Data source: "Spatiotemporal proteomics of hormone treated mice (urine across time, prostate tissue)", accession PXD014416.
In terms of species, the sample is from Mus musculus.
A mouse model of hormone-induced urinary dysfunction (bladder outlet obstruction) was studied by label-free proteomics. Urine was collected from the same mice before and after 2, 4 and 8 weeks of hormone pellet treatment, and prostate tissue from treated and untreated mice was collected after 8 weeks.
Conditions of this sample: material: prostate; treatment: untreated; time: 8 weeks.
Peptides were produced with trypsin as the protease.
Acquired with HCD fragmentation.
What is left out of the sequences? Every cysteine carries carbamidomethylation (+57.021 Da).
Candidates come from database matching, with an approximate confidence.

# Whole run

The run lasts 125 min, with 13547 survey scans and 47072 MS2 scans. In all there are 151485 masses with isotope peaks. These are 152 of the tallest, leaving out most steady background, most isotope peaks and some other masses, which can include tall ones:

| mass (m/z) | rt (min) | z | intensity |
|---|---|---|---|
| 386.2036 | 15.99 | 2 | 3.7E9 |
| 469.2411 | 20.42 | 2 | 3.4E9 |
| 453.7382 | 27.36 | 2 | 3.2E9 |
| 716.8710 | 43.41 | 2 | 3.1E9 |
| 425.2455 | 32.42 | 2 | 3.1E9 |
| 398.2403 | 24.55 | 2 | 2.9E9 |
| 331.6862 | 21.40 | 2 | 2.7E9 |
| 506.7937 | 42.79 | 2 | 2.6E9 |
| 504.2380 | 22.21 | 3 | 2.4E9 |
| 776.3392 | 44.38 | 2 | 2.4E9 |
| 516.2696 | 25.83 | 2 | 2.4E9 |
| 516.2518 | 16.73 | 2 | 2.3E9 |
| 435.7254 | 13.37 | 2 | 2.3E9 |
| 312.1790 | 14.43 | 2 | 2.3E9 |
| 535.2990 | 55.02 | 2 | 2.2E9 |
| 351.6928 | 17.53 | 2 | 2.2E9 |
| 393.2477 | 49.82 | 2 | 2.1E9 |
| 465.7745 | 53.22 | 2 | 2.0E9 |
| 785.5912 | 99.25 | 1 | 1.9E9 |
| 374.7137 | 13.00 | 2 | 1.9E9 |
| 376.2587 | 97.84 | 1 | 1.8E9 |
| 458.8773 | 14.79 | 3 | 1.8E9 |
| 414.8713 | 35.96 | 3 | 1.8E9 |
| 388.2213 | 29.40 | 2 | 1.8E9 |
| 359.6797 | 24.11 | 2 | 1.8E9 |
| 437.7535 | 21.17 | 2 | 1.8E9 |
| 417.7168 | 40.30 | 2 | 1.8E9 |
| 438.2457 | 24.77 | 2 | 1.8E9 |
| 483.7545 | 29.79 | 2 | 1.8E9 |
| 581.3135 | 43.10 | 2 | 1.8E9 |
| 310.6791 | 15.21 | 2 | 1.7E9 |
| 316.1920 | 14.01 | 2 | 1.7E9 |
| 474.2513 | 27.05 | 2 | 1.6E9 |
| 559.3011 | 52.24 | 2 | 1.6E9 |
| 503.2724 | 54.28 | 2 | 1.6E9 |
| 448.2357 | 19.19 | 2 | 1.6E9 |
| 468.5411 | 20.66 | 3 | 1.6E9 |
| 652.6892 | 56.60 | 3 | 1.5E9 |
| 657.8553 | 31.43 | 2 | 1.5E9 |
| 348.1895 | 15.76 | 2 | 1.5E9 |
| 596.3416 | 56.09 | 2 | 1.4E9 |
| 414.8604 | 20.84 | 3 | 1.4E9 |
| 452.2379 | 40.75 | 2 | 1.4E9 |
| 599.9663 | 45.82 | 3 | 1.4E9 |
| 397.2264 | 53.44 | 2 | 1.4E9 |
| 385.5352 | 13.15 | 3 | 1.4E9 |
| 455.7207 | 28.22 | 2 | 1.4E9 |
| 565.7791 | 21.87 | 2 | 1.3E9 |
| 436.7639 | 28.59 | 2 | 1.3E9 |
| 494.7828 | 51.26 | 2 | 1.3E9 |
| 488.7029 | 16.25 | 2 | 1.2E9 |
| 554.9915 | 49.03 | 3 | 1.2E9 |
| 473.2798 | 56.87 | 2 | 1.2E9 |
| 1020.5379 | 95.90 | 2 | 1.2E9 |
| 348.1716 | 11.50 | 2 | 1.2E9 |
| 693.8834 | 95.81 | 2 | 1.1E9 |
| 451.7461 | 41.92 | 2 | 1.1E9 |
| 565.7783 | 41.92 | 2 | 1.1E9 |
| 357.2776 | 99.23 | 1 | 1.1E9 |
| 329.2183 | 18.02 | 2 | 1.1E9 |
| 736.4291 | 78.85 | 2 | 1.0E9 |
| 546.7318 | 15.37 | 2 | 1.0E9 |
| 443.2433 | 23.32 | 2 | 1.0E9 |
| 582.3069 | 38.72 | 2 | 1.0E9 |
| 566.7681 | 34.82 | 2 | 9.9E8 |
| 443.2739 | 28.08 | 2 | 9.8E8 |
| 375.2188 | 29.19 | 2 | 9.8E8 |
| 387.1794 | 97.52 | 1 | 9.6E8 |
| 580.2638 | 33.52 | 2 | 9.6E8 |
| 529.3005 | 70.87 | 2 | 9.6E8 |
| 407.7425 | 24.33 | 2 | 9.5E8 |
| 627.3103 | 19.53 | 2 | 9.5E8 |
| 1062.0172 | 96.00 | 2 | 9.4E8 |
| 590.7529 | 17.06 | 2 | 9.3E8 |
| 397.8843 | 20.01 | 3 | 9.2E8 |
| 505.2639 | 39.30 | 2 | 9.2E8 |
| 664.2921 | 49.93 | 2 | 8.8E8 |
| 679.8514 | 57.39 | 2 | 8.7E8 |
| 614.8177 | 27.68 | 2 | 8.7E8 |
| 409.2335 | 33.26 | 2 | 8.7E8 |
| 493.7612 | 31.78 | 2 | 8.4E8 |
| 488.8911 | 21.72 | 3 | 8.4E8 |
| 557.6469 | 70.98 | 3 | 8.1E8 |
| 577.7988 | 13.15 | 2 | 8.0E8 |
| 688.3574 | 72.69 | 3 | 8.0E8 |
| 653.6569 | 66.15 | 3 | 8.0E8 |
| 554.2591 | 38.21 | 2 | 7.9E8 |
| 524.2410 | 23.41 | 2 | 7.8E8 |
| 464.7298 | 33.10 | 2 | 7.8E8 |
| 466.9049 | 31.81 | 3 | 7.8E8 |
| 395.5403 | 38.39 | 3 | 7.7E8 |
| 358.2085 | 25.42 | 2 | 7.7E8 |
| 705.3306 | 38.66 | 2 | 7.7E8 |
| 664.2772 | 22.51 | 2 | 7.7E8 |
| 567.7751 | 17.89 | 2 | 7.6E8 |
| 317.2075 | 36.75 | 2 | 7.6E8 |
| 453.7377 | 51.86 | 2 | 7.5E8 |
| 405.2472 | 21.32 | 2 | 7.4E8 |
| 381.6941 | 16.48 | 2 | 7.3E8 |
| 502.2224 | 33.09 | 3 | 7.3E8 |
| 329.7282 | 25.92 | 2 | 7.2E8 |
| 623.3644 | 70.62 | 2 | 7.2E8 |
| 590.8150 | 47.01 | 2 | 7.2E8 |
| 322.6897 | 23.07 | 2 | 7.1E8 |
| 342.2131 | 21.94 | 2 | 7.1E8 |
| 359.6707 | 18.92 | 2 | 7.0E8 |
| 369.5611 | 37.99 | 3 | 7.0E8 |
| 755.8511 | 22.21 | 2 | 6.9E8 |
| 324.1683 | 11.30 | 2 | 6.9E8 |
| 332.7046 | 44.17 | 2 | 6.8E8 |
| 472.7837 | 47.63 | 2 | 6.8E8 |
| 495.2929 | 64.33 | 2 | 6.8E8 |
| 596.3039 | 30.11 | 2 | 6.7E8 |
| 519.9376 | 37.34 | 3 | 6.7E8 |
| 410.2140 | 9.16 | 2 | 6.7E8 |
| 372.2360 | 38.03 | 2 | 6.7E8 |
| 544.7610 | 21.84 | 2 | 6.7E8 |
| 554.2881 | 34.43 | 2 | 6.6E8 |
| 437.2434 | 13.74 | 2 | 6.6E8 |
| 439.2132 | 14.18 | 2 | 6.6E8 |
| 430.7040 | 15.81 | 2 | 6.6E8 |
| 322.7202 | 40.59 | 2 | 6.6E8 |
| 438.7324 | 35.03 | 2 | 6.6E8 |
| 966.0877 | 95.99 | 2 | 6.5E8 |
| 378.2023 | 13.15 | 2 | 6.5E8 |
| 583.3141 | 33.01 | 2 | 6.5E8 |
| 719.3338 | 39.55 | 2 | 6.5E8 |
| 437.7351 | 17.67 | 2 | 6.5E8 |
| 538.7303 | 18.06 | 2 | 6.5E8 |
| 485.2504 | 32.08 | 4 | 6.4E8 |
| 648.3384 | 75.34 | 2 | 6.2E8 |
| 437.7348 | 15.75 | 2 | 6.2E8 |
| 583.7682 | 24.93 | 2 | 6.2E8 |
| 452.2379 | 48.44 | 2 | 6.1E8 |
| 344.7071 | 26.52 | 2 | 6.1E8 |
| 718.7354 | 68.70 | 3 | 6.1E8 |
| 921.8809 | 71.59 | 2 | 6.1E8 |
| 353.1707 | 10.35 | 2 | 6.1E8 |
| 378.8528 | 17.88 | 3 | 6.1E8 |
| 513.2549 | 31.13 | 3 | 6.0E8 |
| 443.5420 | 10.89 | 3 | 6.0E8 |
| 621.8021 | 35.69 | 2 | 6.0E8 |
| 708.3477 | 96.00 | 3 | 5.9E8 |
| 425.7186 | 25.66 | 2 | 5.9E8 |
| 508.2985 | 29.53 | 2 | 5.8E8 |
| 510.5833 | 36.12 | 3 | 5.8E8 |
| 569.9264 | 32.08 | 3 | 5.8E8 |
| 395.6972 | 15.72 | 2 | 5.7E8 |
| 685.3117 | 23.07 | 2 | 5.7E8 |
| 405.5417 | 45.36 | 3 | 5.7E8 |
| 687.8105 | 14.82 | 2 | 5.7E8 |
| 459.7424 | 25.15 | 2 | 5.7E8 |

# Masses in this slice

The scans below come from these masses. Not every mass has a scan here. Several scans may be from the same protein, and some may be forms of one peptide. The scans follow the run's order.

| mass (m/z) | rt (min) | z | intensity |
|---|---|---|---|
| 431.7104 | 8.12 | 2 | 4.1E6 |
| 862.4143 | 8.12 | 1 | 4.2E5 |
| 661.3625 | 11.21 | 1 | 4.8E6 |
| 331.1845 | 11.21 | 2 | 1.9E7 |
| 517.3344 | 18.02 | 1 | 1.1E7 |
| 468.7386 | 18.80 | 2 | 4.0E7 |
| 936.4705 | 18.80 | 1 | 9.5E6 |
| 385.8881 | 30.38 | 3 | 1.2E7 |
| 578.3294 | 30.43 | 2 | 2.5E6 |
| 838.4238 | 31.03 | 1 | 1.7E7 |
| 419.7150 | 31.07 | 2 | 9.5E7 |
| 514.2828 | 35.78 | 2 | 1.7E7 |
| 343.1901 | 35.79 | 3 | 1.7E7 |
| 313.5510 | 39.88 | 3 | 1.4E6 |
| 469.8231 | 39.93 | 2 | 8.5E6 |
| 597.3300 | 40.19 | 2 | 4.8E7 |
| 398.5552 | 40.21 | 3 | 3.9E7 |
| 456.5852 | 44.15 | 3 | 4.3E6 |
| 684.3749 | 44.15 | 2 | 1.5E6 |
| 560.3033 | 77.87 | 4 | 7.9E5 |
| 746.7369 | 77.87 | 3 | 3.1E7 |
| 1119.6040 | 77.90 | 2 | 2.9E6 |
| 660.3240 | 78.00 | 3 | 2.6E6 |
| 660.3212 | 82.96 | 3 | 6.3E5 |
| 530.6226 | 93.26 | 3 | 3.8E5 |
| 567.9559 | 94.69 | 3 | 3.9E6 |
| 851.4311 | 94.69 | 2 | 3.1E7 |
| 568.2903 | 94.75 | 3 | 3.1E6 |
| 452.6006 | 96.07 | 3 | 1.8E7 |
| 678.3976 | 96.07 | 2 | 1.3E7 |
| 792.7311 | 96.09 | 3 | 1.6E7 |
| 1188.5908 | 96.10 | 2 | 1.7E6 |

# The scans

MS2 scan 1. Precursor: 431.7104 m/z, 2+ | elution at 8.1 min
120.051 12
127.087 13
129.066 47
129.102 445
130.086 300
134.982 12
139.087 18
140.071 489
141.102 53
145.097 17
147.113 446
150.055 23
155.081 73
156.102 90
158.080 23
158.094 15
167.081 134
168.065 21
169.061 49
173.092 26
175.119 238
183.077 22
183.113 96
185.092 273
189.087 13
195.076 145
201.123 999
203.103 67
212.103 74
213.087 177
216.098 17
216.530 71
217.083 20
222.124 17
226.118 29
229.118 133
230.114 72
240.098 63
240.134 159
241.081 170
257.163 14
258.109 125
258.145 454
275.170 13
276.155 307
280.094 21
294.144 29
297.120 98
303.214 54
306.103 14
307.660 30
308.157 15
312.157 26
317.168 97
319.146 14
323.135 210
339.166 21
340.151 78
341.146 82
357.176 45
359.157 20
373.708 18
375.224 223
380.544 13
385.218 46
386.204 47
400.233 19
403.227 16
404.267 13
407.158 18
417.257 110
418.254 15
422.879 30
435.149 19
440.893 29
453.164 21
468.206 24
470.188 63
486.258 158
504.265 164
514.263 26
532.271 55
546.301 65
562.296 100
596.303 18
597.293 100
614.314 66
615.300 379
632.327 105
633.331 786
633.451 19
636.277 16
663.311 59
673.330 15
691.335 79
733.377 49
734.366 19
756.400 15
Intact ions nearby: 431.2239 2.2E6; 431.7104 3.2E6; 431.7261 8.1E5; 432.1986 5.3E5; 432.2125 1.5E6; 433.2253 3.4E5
Candidates, best first:
  ETQEVEK (prob. 99%)
Peak identities:
147.11	y1
276.16	y2
375.22	y3
504.27	y4
632.33	y5
733.38	y6
359.16	b3
129.10	y1-H2O
130.09	y1-NH3
258.15	y2-H2O
486.26	y4-H2O
614.31	y5-H2O
615.30	y5-NH3
307.66	y5-H2O(2+)
308.16	y5-NH3(2+)
213.09	b2-H2O
341.15	b3-H2O
470.19	b4-H2O
203.10	a2
339.17	internal QEV-H2O
357.18	internal QEV

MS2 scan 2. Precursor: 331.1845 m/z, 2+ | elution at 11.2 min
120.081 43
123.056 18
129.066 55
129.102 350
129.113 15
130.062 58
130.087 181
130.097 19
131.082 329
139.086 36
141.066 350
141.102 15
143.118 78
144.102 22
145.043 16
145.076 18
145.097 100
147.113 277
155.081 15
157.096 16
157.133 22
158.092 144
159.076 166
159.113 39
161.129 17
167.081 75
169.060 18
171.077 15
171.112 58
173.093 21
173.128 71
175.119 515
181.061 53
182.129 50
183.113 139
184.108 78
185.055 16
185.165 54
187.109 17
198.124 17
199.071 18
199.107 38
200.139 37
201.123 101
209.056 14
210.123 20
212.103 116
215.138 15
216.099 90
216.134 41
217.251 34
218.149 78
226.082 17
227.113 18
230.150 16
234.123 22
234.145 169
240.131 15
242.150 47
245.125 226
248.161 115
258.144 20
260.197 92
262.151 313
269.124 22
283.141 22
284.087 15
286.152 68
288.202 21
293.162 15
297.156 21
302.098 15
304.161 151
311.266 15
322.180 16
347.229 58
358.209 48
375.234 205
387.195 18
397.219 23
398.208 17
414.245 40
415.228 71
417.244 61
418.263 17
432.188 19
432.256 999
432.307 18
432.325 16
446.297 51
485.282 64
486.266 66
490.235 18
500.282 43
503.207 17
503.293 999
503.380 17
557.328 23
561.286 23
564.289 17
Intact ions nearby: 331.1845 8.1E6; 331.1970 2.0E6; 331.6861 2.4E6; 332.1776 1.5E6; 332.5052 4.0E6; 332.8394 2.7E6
Candidates, best first:
  GTAGLSR (prob. 98%)
Peak identities:
175.12	y1
262.15	y2
375.23	y3
432.26	y4
503.29	y5
159.08	b2
158.09	y1-NH3
245.13	y2-NH3
358.21	y3-NH3
414.25	y4-H2O
415.23	y4-NH3
485.28	y5-H2O
486.27	y5-NH3
141.07	b2-H2O
212.10	b3-H2O
269.12	b4-H2O
131.08	a2
322.18	precursor-H2O(2+)
129.07	internal AG
143.12	internal GL-CO
145.10	internal TA-CO
155.08	internal TA-H2O
171.11	internal GL
173.09	internal TA
173.13	internal LS-CO
183.11	internal LS-H2O
201.12	internal LS
242.15	internal AGL
258.14	internal GLS
129.11	immonium R

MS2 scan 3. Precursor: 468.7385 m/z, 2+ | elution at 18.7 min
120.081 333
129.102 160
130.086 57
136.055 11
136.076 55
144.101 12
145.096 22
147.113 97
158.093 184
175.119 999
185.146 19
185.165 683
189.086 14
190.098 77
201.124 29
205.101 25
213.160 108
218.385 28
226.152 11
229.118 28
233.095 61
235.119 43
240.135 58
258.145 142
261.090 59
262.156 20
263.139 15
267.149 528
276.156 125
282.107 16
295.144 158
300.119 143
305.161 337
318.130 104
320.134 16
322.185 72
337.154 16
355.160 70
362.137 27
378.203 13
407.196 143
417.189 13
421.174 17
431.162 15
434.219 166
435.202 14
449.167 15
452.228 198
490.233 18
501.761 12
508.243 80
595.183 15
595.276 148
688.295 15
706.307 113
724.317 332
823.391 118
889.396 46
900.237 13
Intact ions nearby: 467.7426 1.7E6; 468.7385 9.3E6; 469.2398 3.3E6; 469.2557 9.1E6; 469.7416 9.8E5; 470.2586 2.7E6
Candidates, best first:
  LVESTMEK (prob. 99%)
Peak identities:
147.11	y1
276.16	y2
407.20	y3
508.24	y4
595.28	y5
724.32	y6
823.39	y7
213.16	b2
129.10	y1-H2O
130.09	y1-NH3
258.15	y2-H2O
490.23	y4-H2O
706.31	y6-H2O
185.17	a2
300.12	internal EST-H2O
318.13	internal EST
362.14	internal TME

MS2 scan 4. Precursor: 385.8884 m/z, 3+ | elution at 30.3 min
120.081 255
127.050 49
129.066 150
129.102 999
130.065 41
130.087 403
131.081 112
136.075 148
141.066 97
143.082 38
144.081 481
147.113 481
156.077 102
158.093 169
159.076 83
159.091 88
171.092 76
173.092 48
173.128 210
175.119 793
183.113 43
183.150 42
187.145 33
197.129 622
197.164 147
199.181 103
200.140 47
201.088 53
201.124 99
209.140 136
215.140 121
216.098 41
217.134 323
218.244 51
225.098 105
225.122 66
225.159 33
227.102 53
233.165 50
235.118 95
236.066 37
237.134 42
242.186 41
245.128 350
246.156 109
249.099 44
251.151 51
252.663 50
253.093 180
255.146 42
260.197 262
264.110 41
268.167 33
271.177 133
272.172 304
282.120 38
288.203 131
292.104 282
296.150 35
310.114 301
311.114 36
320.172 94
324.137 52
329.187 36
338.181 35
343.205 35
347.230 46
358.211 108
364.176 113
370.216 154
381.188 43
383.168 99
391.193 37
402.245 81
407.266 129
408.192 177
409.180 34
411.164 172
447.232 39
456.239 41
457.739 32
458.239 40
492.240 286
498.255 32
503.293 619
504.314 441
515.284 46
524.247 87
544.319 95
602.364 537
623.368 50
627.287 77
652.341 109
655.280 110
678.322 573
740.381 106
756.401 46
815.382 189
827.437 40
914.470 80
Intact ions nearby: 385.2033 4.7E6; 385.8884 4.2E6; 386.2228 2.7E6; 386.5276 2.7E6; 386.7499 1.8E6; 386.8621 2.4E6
Candidates, best first:
  KLSADHPFLK (prob. 99%)
Peak identities:
147.11	y1
260.20	y2
407.27	y3
504.31	y4
252.66	y4(2+)
756.40	y6
827.44	y7
914.47	y8
457.74	y8(2+)
242.19	b2
515.28	b5
652.34	b6
129.10	y1-H2O
130.09	y1-NH3
225.16	b2-NH3
498.26	b5-NH3
120.08	immonium F

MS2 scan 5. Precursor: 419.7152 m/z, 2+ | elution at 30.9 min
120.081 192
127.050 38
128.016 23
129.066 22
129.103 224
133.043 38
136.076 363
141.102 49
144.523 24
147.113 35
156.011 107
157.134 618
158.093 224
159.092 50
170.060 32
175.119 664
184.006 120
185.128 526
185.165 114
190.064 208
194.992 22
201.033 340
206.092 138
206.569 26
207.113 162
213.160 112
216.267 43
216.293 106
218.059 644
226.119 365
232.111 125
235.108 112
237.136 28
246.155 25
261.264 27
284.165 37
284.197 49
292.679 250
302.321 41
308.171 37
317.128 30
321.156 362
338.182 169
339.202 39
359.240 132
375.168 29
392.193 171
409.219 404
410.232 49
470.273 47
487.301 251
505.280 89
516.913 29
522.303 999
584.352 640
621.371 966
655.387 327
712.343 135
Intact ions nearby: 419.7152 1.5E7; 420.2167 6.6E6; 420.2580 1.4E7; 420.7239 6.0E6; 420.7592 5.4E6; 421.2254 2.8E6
Candidates, best first:
  GCVLAYR (prob. 99%)
Peak identities:
175.12	y1
338.18	y2
409.22	y3
522.30	y4
621.37	y5
218.06	b2
317.13	b3
158.09	y1-NH3
321.16	y2-NH3
392.19	y3-NH3
505.28	y4-NH3
190.06	a2
157.13	internal LA-CO
185.13	internal LA
185.17	internal VL-CO
207.11	internal AY-CO
213.16	internal VL
235.11	internal AY
284.20	internal VLA
133.04	immonium C(cam)
136.08	immonium Y

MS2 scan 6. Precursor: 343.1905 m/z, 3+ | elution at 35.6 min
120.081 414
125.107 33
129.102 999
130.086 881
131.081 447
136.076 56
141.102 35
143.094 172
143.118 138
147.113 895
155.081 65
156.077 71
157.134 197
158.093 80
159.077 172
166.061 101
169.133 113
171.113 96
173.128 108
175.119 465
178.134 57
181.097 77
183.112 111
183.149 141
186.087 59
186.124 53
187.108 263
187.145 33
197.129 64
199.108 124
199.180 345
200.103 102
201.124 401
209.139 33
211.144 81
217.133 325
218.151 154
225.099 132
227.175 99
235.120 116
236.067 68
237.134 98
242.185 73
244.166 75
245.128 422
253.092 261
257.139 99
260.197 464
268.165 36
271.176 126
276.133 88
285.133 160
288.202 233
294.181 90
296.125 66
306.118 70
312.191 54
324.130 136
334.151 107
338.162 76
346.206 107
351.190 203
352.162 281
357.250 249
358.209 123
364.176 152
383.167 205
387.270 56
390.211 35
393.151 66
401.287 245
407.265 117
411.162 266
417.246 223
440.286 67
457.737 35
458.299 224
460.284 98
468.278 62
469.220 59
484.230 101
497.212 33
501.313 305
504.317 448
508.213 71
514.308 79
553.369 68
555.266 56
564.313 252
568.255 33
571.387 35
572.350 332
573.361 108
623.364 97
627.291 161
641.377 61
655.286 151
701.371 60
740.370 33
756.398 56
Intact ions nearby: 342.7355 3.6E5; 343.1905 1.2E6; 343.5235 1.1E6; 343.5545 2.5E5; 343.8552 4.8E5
Compared with scan 4, the neutral mass is about 128.09 Da lighter. The peaks in common include that scan's y1, y2, y3, y4, y6 and y8(2+).
Candidates, best first:
  LSADHPFLK (prob. 99%)
Peak identities:
147.11	y1
260.20	y2
407.27	y3
504.32	y4
641.38	y5
756.40	y6
457.74	y8(2+)
201.12	b2
129.10	y1-H2O
130.09	y1-NH3
242.19	y2-H2O
183.11	b2-H2O
173.13	a2
244.17	a3
324.13	internal ADH
411.16	internal SADH
497.21	internal DHPF
120.08	immonium F

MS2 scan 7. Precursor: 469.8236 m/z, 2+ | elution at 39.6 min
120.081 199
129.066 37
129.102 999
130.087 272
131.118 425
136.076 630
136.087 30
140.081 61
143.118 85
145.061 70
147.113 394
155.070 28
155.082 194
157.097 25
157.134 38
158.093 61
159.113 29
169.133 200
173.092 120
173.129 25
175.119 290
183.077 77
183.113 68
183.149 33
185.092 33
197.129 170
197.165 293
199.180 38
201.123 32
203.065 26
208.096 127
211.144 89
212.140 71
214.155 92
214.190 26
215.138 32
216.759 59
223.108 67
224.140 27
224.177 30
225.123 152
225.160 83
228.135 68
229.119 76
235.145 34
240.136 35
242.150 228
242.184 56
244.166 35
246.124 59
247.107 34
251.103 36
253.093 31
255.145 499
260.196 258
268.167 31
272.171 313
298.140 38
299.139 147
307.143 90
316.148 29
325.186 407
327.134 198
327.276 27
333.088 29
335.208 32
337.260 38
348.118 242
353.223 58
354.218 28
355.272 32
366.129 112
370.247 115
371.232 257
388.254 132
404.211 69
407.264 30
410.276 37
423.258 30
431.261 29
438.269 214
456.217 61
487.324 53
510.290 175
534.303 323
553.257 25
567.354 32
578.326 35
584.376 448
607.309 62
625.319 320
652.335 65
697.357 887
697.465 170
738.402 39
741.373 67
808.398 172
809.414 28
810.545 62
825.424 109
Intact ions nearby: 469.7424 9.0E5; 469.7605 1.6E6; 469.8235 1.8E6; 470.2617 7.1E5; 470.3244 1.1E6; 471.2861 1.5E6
Candidates, best first:
  KILPVQLK (prob. 99%)
Peak identities:
147.11	y1
260.20	y2
388.25	y3
487.32	y4
244.17	y4(2+)
584.38	y5
697.47	y6
810.55	y7
242.18	b2
355.27	b3
129.10	y1-H2O
130.09	y1-NH3
370.25	y3-H2O
371.23	y3-NH3
567.35	y5-NH3
224.18	b2-H2O
225.16	b2-NH3
337.26	b3-H2O
214.19	a2
327.28	a3

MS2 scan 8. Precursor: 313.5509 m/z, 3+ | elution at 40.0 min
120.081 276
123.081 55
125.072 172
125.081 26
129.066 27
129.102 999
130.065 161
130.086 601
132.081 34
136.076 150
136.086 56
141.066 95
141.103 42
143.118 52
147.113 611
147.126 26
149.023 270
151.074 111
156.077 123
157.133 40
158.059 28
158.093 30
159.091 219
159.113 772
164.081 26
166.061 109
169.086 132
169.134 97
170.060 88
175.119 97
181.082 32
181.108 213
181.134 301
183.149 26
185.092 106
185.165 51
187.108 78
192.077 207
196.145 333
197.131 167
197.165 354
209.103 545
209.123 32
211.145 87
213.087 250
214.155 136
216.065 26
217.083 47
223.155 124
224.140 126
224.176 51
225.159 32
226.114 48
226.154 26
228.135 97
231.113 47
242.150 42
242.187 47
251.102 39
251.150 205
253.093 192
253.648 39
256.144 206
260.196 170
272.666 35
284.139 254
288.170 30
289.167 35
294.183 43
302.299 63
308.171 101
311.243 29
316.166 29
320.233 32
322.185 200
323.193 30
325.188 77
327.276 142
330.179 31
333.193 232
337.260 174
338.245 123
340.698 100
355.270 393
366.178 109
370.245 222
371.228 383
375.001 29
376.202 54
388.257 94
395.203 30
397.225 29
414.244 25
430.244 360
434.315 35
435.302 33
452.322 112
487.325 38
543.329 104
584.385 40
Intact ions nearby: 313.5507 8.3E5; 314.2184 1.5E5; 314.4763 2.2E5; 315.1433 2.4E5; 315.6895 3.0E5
The same neutral mass as scan 7, at another charge and at about the same time. The peaks in common include that scan's b2, b3, y1, y2, y3, y4 and y5.
Candidates, best first:
  KILPVQLK (prob. 99%)
Peak identities:
147.11	y1
260.20	y2
388.26	y3
487.33	y4
584.39	y5
242.19	b2
355.27	b3
452.32	b4
129.10	y1-H2O
130.09	y1-NH3
370.25	y3-H2O
371.23	y3-NH3
224.18	b2-H2O
225.16	b2-NH3
337.26	b3-H2O
338.25	b3-NH3
169.13	b3-H2O(2+)
434.32	b4-H2O
435.30	b4-NH3
327.28	a3
325.19	internal PVQ

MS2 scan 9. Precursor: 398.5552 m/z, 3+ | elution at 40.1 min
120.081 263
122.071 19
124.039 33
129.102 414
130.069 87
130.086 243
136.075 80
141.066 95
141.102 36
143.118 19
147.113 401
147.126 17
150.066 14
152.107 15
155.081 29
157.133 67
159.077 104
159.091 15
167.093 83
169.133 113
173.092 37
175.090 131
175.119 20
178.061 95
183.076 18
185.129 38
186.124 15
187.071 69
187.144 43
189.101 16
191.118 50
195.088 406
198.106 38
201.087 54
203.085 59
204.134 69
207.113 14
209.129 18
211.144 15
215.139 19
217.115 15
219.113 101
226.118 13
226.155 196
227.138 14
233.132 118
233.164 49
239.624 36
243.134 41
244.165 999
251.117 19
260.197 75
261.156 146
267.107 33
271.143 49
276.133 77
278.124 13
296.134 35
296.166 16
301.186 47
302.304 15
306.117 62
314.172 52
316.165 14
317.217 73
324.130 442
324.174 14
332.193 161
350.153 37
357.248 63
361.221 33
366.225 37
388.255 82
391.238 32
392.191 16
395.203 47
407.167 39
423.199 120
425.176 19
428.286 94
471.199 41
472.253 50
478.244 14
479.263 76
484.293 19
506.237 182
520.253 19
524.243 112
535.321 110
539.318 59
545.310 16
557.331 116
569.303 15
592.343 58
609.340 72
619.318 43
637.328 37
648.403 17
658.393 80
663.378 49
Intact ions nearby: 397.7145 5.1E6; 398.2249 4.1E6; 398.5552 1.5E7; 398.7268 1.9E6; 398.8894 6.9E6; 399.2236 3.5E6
Candidates, best first:
  GHEVTLEALPK (prob. 99%)
Peak identities:
147.11	y1
244.17	y2
357.25	y3
428.29	y4
557.33	y5
195.09	b2
324.13	b3
423.20	b4
524.24	b5
637.33	b6
129.10	y1-H2O
130.09	y1-NH3
226.16	y2-H2O
227.14	y2-NH3
539.32	y5-H2O
306.12	b3-H2O
506.24	b5-H2O
619.32	b6-H2O
167.09	a2
296.13	a3
395.20	a4
157.13	internal AL-CO
173.09	internal EA-CO
183.08	internal EA-H2O
185.13	internal AL
187.14	internal TL-CO
201.09	internal EA
211.14	internal LP
215.14	internal TL
243.13	internal LE
267.11	internal HE
314.17	internal LEA

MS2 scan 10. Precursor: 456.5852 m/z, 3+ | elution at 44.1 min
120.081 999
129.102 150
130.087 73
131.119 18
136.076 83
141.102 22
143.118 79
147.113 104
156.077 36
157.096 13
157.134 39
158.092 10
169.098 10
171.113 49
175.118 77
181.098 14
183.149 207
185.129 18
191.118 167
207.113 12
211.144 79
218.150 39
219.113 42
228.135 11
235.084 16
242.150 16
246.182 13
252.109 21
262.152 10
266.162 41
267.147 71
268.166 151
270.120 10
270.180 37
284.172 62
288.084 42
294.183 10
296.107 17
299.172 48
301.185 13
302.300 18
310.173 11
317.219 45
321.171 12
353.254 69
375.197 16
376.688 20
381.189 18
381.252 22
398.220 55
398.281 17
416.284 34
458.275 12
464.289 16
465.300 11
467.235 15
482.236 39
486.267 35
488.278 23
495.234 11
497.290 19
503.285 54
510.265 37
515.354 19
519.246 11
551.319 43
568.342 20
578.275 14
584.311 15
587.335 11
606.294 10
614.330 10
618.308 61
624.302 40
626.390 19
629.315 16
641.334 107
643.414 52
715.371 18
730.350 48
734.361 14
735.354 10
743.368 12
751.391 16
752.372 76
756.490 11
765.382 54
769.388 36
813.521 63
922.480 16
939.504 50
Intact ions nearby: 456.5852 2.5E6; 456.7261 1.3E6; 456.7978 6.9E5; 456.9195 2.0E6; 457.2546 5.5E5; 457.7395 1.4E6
Candidates, best first:
  FAPLGLQGSVNHK (prob. 99%)
Peak identities:
147.11	y1
284.17	y2
398.22	y3
497.29	y4
584.31	y5
641.33	y6
321.17	y6(2+)
769.39	y7
939.50	y9
219.11	b2
486.27	b5
129.10	y1-H2O
130.09	y1-NH3
266.16	y2-H2O
267.15	y2-NH3
381.19	y3-NH3
624.30	y6-NH3
751.39	y7-H2O
752.37	y7-NH3
376.69	y7-NH3(2+)
922.48	y9-NH3
191.12	a2
458.28	a5
141.10	internal AP-CO
143.12	internal LG-CO
169.10	internal AP
171.11	internal LG
183.15	internal PL-CO
211.14	internal PL
242.15	internal LQ
252.11	internal NH
268.17	internal PLG
299.17	internal GLQ
381.25	internal PLGL
120.08	immonium F

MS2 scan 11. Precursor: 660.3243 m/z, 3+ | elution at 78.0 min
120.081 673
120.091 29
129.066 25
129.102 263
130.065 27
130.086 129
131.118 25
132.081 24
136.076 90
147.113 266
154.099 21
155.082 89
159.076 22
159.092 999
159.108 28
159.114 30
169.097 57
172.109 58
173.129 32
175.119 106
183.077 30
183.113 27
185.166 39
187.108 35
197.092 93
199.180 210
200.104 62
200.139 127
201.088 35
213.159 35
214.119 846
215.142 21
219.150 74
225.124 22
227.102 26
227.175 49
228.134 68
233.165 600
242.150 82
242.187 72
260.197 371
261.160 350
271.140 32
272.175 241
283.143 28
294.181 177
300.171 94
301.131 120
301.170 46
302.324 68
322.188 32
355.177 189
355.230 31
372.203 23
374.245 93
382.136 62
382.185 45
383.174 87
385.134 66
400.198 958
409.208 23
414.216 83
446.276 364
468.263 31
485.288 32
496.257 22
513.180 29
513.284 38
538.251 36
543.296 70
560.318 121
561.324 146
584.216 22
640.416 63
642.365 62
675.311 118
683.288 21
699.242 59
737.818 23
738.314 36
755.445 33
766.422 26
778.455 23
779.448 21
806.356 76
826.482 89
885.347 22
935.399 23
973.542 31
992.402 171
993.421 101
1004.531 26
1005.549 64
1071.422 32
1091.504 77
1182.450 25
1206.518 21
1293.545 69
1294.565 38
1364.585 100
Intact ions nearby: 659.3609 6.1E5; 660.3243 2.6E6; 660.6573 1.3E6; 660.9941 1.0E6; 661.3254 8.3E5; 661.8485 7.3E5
Candidates, best first:
  FILIQASDVGEMHEDFK (prob. 99%)
Peak identities:
147.11	y1
294.18	y2
409.21	y3
538.25	y4
675.31	y5
806.36	y6
935.40	y7
992.40	y8
1091.50	y9
1206.52	y10
1293.55	y11
1364.59	y12
261.16	b2
374.25	b3
129.10	y1-H2O
130.09	y1-NH3
737.82	y13-H2O(2+)
738.31	y13-NH3(2+)
755.45	b7-H2O
233.17	a2
382.14	internal HED
513.18	internal MHED
120.08	immonium F

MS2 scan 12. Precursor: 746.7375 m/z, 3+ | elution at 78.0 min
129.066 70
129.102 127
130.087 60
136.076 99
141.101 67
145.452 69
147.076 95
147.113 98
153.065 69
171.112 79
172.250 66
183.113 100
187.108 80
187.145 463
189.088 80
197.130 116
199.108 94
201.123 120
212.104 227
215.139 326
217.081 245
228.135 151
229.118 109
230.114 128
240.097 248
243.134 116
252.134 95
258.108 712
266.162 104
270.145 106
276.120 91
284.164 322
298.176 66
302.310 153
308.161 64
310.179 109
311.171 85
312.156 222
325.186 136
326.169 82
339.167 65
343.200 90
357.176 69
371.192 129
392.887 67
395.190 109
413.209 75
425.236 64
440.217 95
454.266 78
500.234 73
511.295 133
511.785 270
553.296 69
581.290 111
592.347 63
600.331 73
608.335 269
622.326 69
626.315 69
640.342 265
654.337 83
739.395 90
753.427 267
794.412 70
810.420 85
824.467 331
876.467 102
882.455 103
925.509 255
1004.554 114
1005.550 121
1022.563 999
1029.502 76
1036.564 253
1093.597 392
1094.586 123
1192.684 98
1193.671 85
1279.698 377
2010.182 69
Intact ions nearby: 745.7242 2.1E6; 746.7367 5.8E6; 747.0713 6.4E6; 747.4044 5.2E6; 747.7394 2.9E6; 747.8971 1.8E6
Candidates, best first:
  SSTLEVQTLSVAPTALENLHK (prob. 99%)
Peak identities:
147.11	y1
511.30	y4
640.34	y5
753.43	y6
824.47	y7
925.51	y8
1022.56	y9
511.79	y9(2+)
1093.60	y10
1192.68	y11
1279.70	y12
276.12	b3
129.10	y1-H2O
130.09	y1-NH3
266.16	y2-H2O
622.33	y5-H2O
1004.55	y9-H2O
258.11	b3-H2O
371.19	b4-H2O
500.23	b5-H2O
1029.50	b10-NH3
147.08	a2
171.11	internal VA
183.11	internal LS-H2O
187.11	internal SV
187.15	internal TL-CO
189.09	internal ST
197.13	internal TL-H2O
199.11	internal PT
201.12	internal LS
212.10	internal QT-H2O
215.14	internal TL
228.14	internal VQ
229.12	internal EV
230.11	internal QT
243.13	internal LE
252.13	internal APT-H2O
270.15	internal APT
325.19	internal QTL-H2O
339.17	internal EVQ-H2O
343.20	internal QTL
357.18	internal EVQ
626.32	internal PTALEN
1005.55	y9-H2O+i

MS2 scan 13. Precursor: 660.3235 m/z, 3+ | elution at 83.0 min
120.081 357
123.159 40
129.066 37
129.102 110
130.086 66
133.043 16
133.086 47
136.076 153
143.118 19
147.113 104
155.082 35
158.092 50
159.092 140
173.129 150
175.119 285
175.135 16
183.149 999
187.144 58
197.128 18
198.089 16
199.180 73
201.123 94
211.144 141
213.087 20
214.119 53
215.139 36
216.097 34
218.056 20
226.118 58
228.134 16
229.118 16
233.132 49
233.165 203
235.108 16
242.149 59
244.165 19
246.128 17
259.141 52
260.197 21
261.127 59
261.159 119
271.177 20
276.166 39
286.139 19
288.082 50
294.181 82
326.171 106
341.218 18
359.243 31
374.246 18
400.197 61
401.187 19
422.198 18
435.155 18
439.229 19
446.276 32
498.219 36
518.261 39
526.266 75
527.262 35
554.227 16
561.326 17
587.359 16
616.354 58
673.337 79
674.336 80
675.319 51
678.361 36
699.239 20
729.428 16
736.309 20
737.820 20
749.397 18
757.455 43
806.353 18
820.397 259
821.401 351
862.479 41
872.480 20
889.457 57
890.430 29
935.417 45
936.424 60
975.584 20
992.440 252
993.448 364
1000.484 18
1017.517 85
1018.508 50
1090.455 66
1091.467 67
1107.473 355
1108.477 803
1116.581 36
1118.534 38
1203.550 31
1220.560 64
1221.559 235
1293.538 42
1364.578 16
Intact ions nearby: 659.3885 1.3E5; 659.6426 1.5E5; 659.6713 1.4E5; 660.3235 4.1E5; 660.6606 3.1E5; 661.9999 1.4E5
Same precursor as scan 11, but 5 min later. The peaks in common include that scan's b2, b3, y1, y2, y5, y6, y11 and y12.
Candidates, best first:
  FILIQASDVGEMHEDFK (prob. 90%)
Peak identities:
147.11	y1
294.18	y2
675.32	y5
806.35	y6
1293.54	y11
1364.58	y12
261.16	b2
374.25	b3
129.10	y1-H2O
130.09	y1-NH3
737.82	y13-H2O(2+)
233.17	a2
120.08	immonium F

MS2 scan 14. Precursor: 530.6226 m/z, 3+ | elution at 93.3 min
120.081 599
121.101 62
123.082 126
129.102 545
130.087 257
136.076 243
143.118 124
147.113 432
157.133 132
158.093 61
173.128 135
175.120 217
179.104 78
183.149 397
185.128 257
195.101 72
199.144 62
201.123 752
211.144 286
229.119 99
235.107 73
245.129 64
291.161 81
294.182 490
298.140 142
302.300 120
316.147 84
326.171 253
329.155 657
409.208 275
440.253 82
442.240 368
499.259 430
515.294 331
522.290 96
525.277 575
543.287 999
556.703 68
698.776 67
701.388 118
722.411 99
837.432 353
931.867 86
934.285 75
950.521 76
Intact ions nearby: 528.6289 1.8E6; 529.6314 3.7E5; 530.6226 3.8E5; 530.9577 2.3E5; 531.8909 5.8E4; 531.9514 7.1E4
Candidates, best first:
  RGDLTPLDSLIDFK (prob. 99%)
Peak identities:
147.11	y1
294.18	y2
409.21	y3
522.29	y4
722.41	y6
837.43	y7
950.52	y8
329.16	b3
442.24	b4
543.29	b5
129.10	y1-H2O
130.09	y1-NH3
515.29	y9-H2O(2+)
525.28	b5-H2O
173.13	internal SL-CO
183.15	internal PL-CO
201.12	internal SL
211.14	internal PL
229.12	internal DL
326.17	internal PLD
120.08	immonium F

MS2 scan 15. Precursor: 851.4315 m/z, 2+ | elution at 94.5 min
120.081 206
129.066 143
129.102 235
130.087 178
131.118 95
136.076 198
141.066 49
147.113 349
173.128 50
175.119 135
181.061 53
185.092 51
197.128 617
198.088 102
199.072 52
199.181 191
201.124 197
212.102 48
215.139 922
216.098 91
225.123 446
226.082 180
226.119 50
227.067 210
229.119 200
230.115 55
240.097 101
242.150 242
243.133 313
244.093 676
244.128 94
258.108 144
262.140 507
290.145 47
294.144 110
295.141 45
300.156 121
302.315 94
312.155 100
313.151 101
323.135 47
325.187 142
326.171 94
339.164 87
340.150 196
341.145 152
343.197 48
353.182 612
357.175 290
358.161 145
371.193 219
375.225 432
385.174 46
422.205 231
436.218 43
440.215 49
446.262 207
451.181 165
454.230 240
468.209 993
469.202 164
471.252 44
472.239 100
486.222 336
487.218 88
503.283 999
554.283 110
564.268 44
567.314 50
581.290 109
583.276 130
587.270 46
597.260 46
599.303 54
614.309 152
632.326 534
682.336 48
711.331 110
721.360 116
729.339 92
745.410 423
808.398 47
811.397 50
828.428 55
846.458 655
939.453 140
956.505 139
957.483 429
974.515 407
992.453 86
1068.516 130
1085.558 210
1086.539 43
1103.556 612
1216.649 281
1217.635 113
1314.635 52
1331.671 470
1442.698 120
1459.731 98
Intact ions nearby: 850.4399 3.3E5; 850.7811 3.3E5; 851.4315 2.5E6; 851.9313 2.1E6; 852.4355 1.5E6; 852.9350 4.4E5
Candidates, best first:
  ELQDLEQTLEGALDK (prob. 99%)
Peak identities:
147.11	y1
262.14	y2
375.23	y3
446.26	y4
503.28	y5
632.33	y6
745.41	y7
846.46	y8
974.52	y9
1103.56	y10
1216.65	y11
1331.67	y12
1459.73	y13
243.13	b2
371.19	b3
486.22	b4
599.30	b5
129.10	y1-H2O
130.09	y1-NH3
244.13	y2-H2O
614.31	y6-H2O
956.51	y9-H2O
957.48	y9-NH3
1085.56	y10-H2O
1086.54	y10-NH3
1314.64	y12-NH3
1442.70	y13-NH3
721.36	y13-H2O(2+)
225.12	b2-H2O
353.18	b3-H2O
468.21	b4-H2O
581.29	b5-H2O
215.14	a2
343.20	a3
129.07	internal GA
201.12	internal DL-CO
212.10	internal QT-H2O
216.10	internal QD-CO
229.12	internal DL
230.12	internal QT
240.10	internal EQ-H2O
242.15	internal LQ
244.09	internal QD
258.11	internal EQ
300.16	internal LEG
340.15	internal DLE-H2O
357.18	internal LQD
358.16	internal DLE
472.24	internal LEQT

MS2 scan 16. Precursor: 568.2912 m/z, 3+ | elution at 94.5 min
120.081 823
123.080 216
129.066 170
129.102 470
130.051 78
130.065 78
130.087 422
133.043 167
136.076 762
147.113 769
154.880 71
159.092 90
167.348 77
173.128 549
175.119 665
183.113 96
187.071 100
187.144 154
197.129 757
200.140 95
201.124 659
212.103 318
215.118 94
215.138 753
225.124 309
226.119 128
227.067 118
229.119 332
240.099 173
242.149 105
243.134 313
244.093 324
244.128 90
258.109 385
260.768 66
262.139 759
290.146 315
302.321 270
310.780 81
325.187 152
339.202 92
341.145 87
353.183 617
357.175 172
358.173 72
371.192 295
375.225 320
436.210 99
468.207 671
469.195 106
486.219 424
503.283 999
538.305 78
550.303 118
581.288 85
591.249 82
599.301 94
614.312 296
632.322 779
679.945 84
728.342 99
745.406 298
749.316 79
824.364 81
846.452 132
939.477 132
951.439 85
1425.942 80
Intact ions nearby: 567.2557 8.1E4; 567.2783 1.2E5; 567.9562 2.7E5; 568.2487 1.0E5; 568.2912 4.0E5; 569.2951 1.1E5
Candidates, best first:
  ELQDLEQTLEGALDK isolated at M+1 (prob. 99%)
Peak identities:
147.11	y1
262.14	y2
375.23	y3
503.28	y5
632.32	y6
745.41	y7
846.45	y8
243.13	b2
371.19	b3
486.22	b4
599.30	b5
728.34	b6
129.10	y1-H2O
130.09	y1-NH3
244.13	y2-H2O
215.12	y4-NH3(2+)
614.31	y6-H2O
225.12	b2-H2O
353.18	b3-H2O
468.21	b4-H2O
469.20	b4-NH3
581.29	b5-H2O
215.14	a2
129.07	internal GA
187.07	internal EG
201.12	internal DL-CO
229.12	internal DL
240.10	internal EQ-H2O
242.15	internal LQ
244.09	internal QD
258.11	internal EQ
357.18	internal LQD

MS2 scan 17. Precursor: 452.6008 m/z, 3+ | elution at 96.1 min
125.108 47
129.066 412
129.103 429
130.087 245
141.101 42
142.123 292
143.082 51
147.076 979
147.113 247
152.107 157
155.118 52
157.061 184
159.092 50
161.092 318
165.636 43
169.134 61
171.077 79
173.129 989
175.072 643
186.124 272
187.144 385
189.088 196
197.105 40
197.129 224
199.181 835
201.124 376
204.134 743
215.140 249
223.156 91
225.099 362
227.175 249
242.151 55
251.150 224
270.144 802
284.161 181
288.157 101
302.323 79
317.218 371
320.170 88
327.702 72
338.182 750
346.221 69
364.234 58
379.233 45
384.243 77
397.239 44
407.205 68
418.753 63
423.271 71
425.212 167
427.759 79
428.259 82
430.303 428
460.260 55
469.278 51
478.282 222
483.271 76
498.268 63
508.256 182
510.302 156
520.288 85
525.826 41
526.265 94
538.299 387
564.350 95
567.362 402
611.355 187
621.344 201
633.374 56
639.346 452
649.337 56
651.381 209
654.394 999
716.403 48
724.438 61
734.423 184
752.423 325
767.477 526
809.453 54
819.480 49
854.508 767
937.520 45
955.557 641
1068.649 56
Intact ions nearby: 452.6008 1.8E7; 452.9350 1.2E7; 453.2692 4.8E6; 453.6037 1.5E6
Candidates, best first:
  SSLLTSLSHLLGK (prob. 99%)
Peak identities:
147.11	y1
204.13	y2
317.22	y3
430.30	y4
567.36	y5
654.39	y6
327.70	y6(2+)
767.48	y7
384.24	y7(2+)
854.51	y8
427.76	y8(2+)
955.56	y9
478.28	y9(2+)
1068.65	y10
175.07	b2
288.16	b3
520.29	b10(2+)
129.10	y1-H2O
130.09	y1-NH3
186.12	y2-H2O
418.75	y8-H2O(2+)
469.28	y9-H2O(2+)
157.06	b2-H2O
270.14	b3-H2O
147.08	a2
161.09	internal TS-CO
171.08	internal TS-H2O
173.13	internal SL-CO
187.14	internal LT-CO
189.09	internal TS
197.11	internal SH-CO
197.13	internal LT-H2O
199.18	internal LL-CO
201.12	internal SL
215.14	internal LT
223.16	internal HL-CO
225.10	internal SH
227.18	internal LL
251.15	internal HL
320.17	internal LSH-H2O
338.18	internal LSH
364.23	internal HLL
425.21	internal SLSH
428.26	y8(2+)+i

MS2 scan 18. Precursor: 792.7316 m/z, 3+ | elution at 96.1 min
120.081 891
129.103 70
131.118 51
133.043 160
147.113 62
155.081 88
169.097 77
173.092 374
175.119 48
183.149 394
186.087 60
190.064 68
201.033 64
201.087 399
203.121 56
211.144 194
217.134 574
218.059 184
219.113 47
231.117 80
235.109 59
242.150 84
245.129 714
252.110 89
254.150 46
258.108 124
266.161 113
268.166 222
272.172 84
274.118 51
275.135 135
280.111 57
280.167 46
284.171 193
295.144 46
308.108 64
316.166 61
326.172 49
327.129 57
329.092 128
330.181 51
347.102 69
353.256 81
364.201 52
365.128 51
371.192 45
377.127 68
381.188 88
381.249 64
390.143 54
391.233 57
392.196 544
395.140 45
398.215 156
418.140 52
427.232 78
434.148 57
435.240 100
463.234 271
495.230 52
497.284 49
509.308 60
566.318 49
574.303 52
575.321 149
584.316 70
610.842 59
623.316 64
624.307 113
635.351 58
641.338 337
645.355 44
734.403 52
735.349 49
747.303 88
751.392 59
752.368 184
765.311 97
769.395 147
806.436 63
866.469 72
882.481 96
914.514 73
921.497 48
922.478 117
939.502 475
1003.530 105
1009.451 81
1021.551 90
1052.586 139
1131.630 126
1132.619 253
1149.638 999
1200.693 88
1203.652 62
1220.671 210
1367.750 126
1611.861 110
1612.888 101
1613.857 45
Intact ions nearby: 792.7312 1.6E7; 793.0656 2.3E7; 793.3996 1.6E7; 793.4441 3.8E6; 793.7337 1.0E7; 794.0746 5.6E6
Compared with scan 10, this peptide measures about 1008.44 Da heavier. Shared peaks include that scan's y1, y2, y3, y4, y5, y6, y7 and y9.
Candidates, best first:
  AEGCFSLPFFAPLGLQGSVNHK (prob. 99%)
Peak identities:
147.11	y1
284.17	y2
398.22	y3
497.28	y4
584.32	y5
641.34	y6
769.40	y7
882.48	y8
939.50	y9
1052.59	y10
1149.64	y11
575.32	y11(2+)
1220.67	y12
610.84	y12(2+)
1367.75	y13
1611.86	y15
806.44	y15(2+)
201.09	b2
258.11	b3
418.14	b4
1009.45	b9
129.10	y1-H2O
266.16	y2-H2O
381.19	y3-NH3
624.31	y6-NH3
751.39	y7-H2O
752.37	y7-NH3
921.50	y9-H2O
922.48	y9-NH3
1131.63	y11-H2O
1132.62	y11-NH3
566.32	y11-H2O(2+)
1203.65	y12-NH3
173.09	a2
390.14	a4
169.10	internal AP
183.15	internal LP-CO
186.09	internal QG
190.06	internal GC-CO
211.14	internal LP
217.13	internal PF-CO
218.06	internal GC
219.11	internal FA
235.11	internal FS
242.15	internal LQ
245.13	internal PF
252.11	internal NH
268.17	internal PLG
280.11	internal CF-CO
295.14	internal FF
308.11	internal CF
316.17	internal FAP
329.09	internal EGC-H2O
347.10	internal EGC
365.13	internal GCF
377.13	internal CFS-H2O
381.25	internal PLGL
392.20	internal PFF
395.14	internal CFS
463.23	internal PFFA
509.31	internal PLGLQ
120.08	immonium F
133.04	immonium C(cam)

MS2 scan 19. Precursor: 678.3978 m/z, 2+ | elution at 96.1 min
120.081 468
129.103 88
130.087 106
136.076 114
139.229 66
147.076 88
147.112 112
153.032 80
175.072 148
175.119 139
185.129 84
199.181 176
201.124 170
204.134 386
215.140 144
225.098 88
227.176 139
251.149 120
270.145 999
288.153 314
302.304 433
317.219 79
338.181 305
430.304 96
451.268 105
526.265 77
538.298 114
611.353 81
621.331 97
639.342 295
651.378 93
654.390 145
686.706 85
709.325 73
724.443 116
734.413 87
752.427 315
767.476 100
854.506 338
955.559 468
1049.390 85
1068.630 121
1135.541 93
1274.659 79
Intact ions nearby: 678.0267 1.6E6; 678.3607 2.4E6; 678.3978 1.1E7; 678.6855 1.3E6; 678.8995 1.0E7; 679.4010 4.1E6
The same neutral mass as scan 17, in a different charge state and at about the same time. The peaks in common include that scan's y2, y3, y4, y6, y7, y8, y9 and y10.
Candidates, best first:
  SSLLTSLSHLLGK (prob. 99%)
Peak identities:
147.11	y1
204.13	y2
317.22	y3
430.30	y4
654.39	y6
767.48	y7
854.51	y8
955.56	y9
1068.63	y10
175.07	b2
288.15	b3
129.10	y1-H2O
130.09	y1-NH3
270.15	b3-H2O
147.08	a2
199.18	internal LL-CO
201.12	internal SL
215.14	internal LT
225.10	internal SH
227.18	internal LL
251.15	internal HL
338.18	internal LSH
451.27	internal LSHL

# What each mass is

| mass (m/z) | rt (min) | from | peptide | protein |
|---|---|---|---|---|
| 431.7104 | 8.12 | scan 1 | ETQEVEK | Gsdma (or a close relative) |
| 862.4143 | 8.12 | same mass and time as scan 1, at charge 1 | ETQEVEK | Gsdma (or a close relative) |
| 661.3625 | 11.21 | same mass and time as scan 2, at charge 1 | GTAGLSR | Gsdma |
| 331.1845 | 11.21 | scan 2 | GTAGLSR | Gsdma |
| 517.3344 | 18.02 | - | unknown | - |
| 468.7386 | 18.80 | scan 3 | LVESTMEK | Gsdma |
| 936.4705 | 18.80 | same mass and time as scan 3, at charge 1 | LVESTMEK | Gsdma |
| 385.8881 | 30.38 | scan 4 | KLSADHPFLK | Gsdma (or a close relative) |
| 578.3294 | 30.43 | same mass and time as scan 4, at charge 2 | KLSADHPFLK | Gsdma (or a close relative) |
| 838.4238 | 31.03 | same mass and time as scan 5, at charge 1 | GCVLAYR | Gsdma (or a close relative) |
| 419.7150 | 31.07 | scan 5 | GCVLAYR | Gsdma (or a close relative) |
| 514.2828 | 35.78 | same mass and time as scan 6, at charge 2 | LSADHPFLK | Gsdma (or a close relative) |
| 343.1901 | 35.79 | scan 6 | LSADHPFLK | Gsdma (or a close relative) |
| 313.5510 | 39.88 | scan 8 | KILPVQLK | Gsdma (or a close relative) |
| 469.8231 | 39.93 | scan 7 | KILPVQLK | Gsdma (or a close relative) |
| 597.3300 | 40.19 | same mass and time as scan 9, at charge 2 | GHEVTLEALPK | Gsdma (or a close relative) |
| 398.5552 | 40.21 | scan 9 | GHEVTLEALPK | Gsdma (or a close relative) |
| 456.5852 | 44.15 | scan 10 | FAPLGLQGSVNHK | Gsdma |
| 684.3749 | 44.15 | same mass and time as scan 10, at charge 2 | FAPLGLQGSVNHK | Gsdma |
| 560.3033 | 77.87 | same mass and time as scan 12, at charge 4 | SSTLEVQTLSVAPTALENLHK | Gsdma |
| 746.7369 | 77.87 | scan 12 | SSTLEVQTLSVAPTALENLHK | Gsdma |
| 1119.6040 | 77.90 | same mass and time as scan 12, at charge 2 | SSTLEVQTLSVAPTALENLHK | Gsdma |
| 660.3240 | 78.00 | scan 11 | FILIQASDVGEMHEDFK | Gsdma |
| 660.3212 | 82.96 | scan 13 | FILIQASDVGEMHEDFK | Gsdma |
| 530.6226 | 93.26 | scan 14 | RGDLTPLDSLIDFK | Gsdma (or a close relative) |
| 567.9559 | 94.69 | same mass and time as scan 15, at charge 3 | ELQDLEQTLEGALDK | Gsdma |
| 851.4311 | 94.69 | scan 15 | ELQDLEQTLEGALDK | Gsdma |
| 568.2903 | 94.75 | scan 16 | ELQDLEQTLEGALDK isolated at M+1 | Gsdma |
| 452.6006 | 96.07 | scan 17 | SSLLTSLSHLLGK | Gsdma (or a close relative) |
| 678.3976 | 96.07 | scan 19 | SSLLTSLSHLLGK | Gsdma (or a close relative) |
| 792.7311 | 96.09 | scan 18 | AEGCFSLPFFAPLGLQGSVNHK | Gsdma |
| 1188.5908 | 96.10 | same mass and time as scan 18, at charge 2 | AEGCFSLPFFAPLGLQGSVNHK | Gsdma |

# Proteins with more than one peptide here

- Scans 1, 2, 3, 4, 5, 6, 7, 8, 9, 10, 11, 12, 13, 14, 15, 16, 17, 18 and 19: 15 peptides of Gasdermin-A (Gsdma, Q9EST1). These scans cover residues 18-31, 103-130, 133-142, 172-193, 201-207, 243-259, 268-274, 281-293, 296-321 and 358-373 of its 446 residues. 8 of the peptides could also come from a close relative.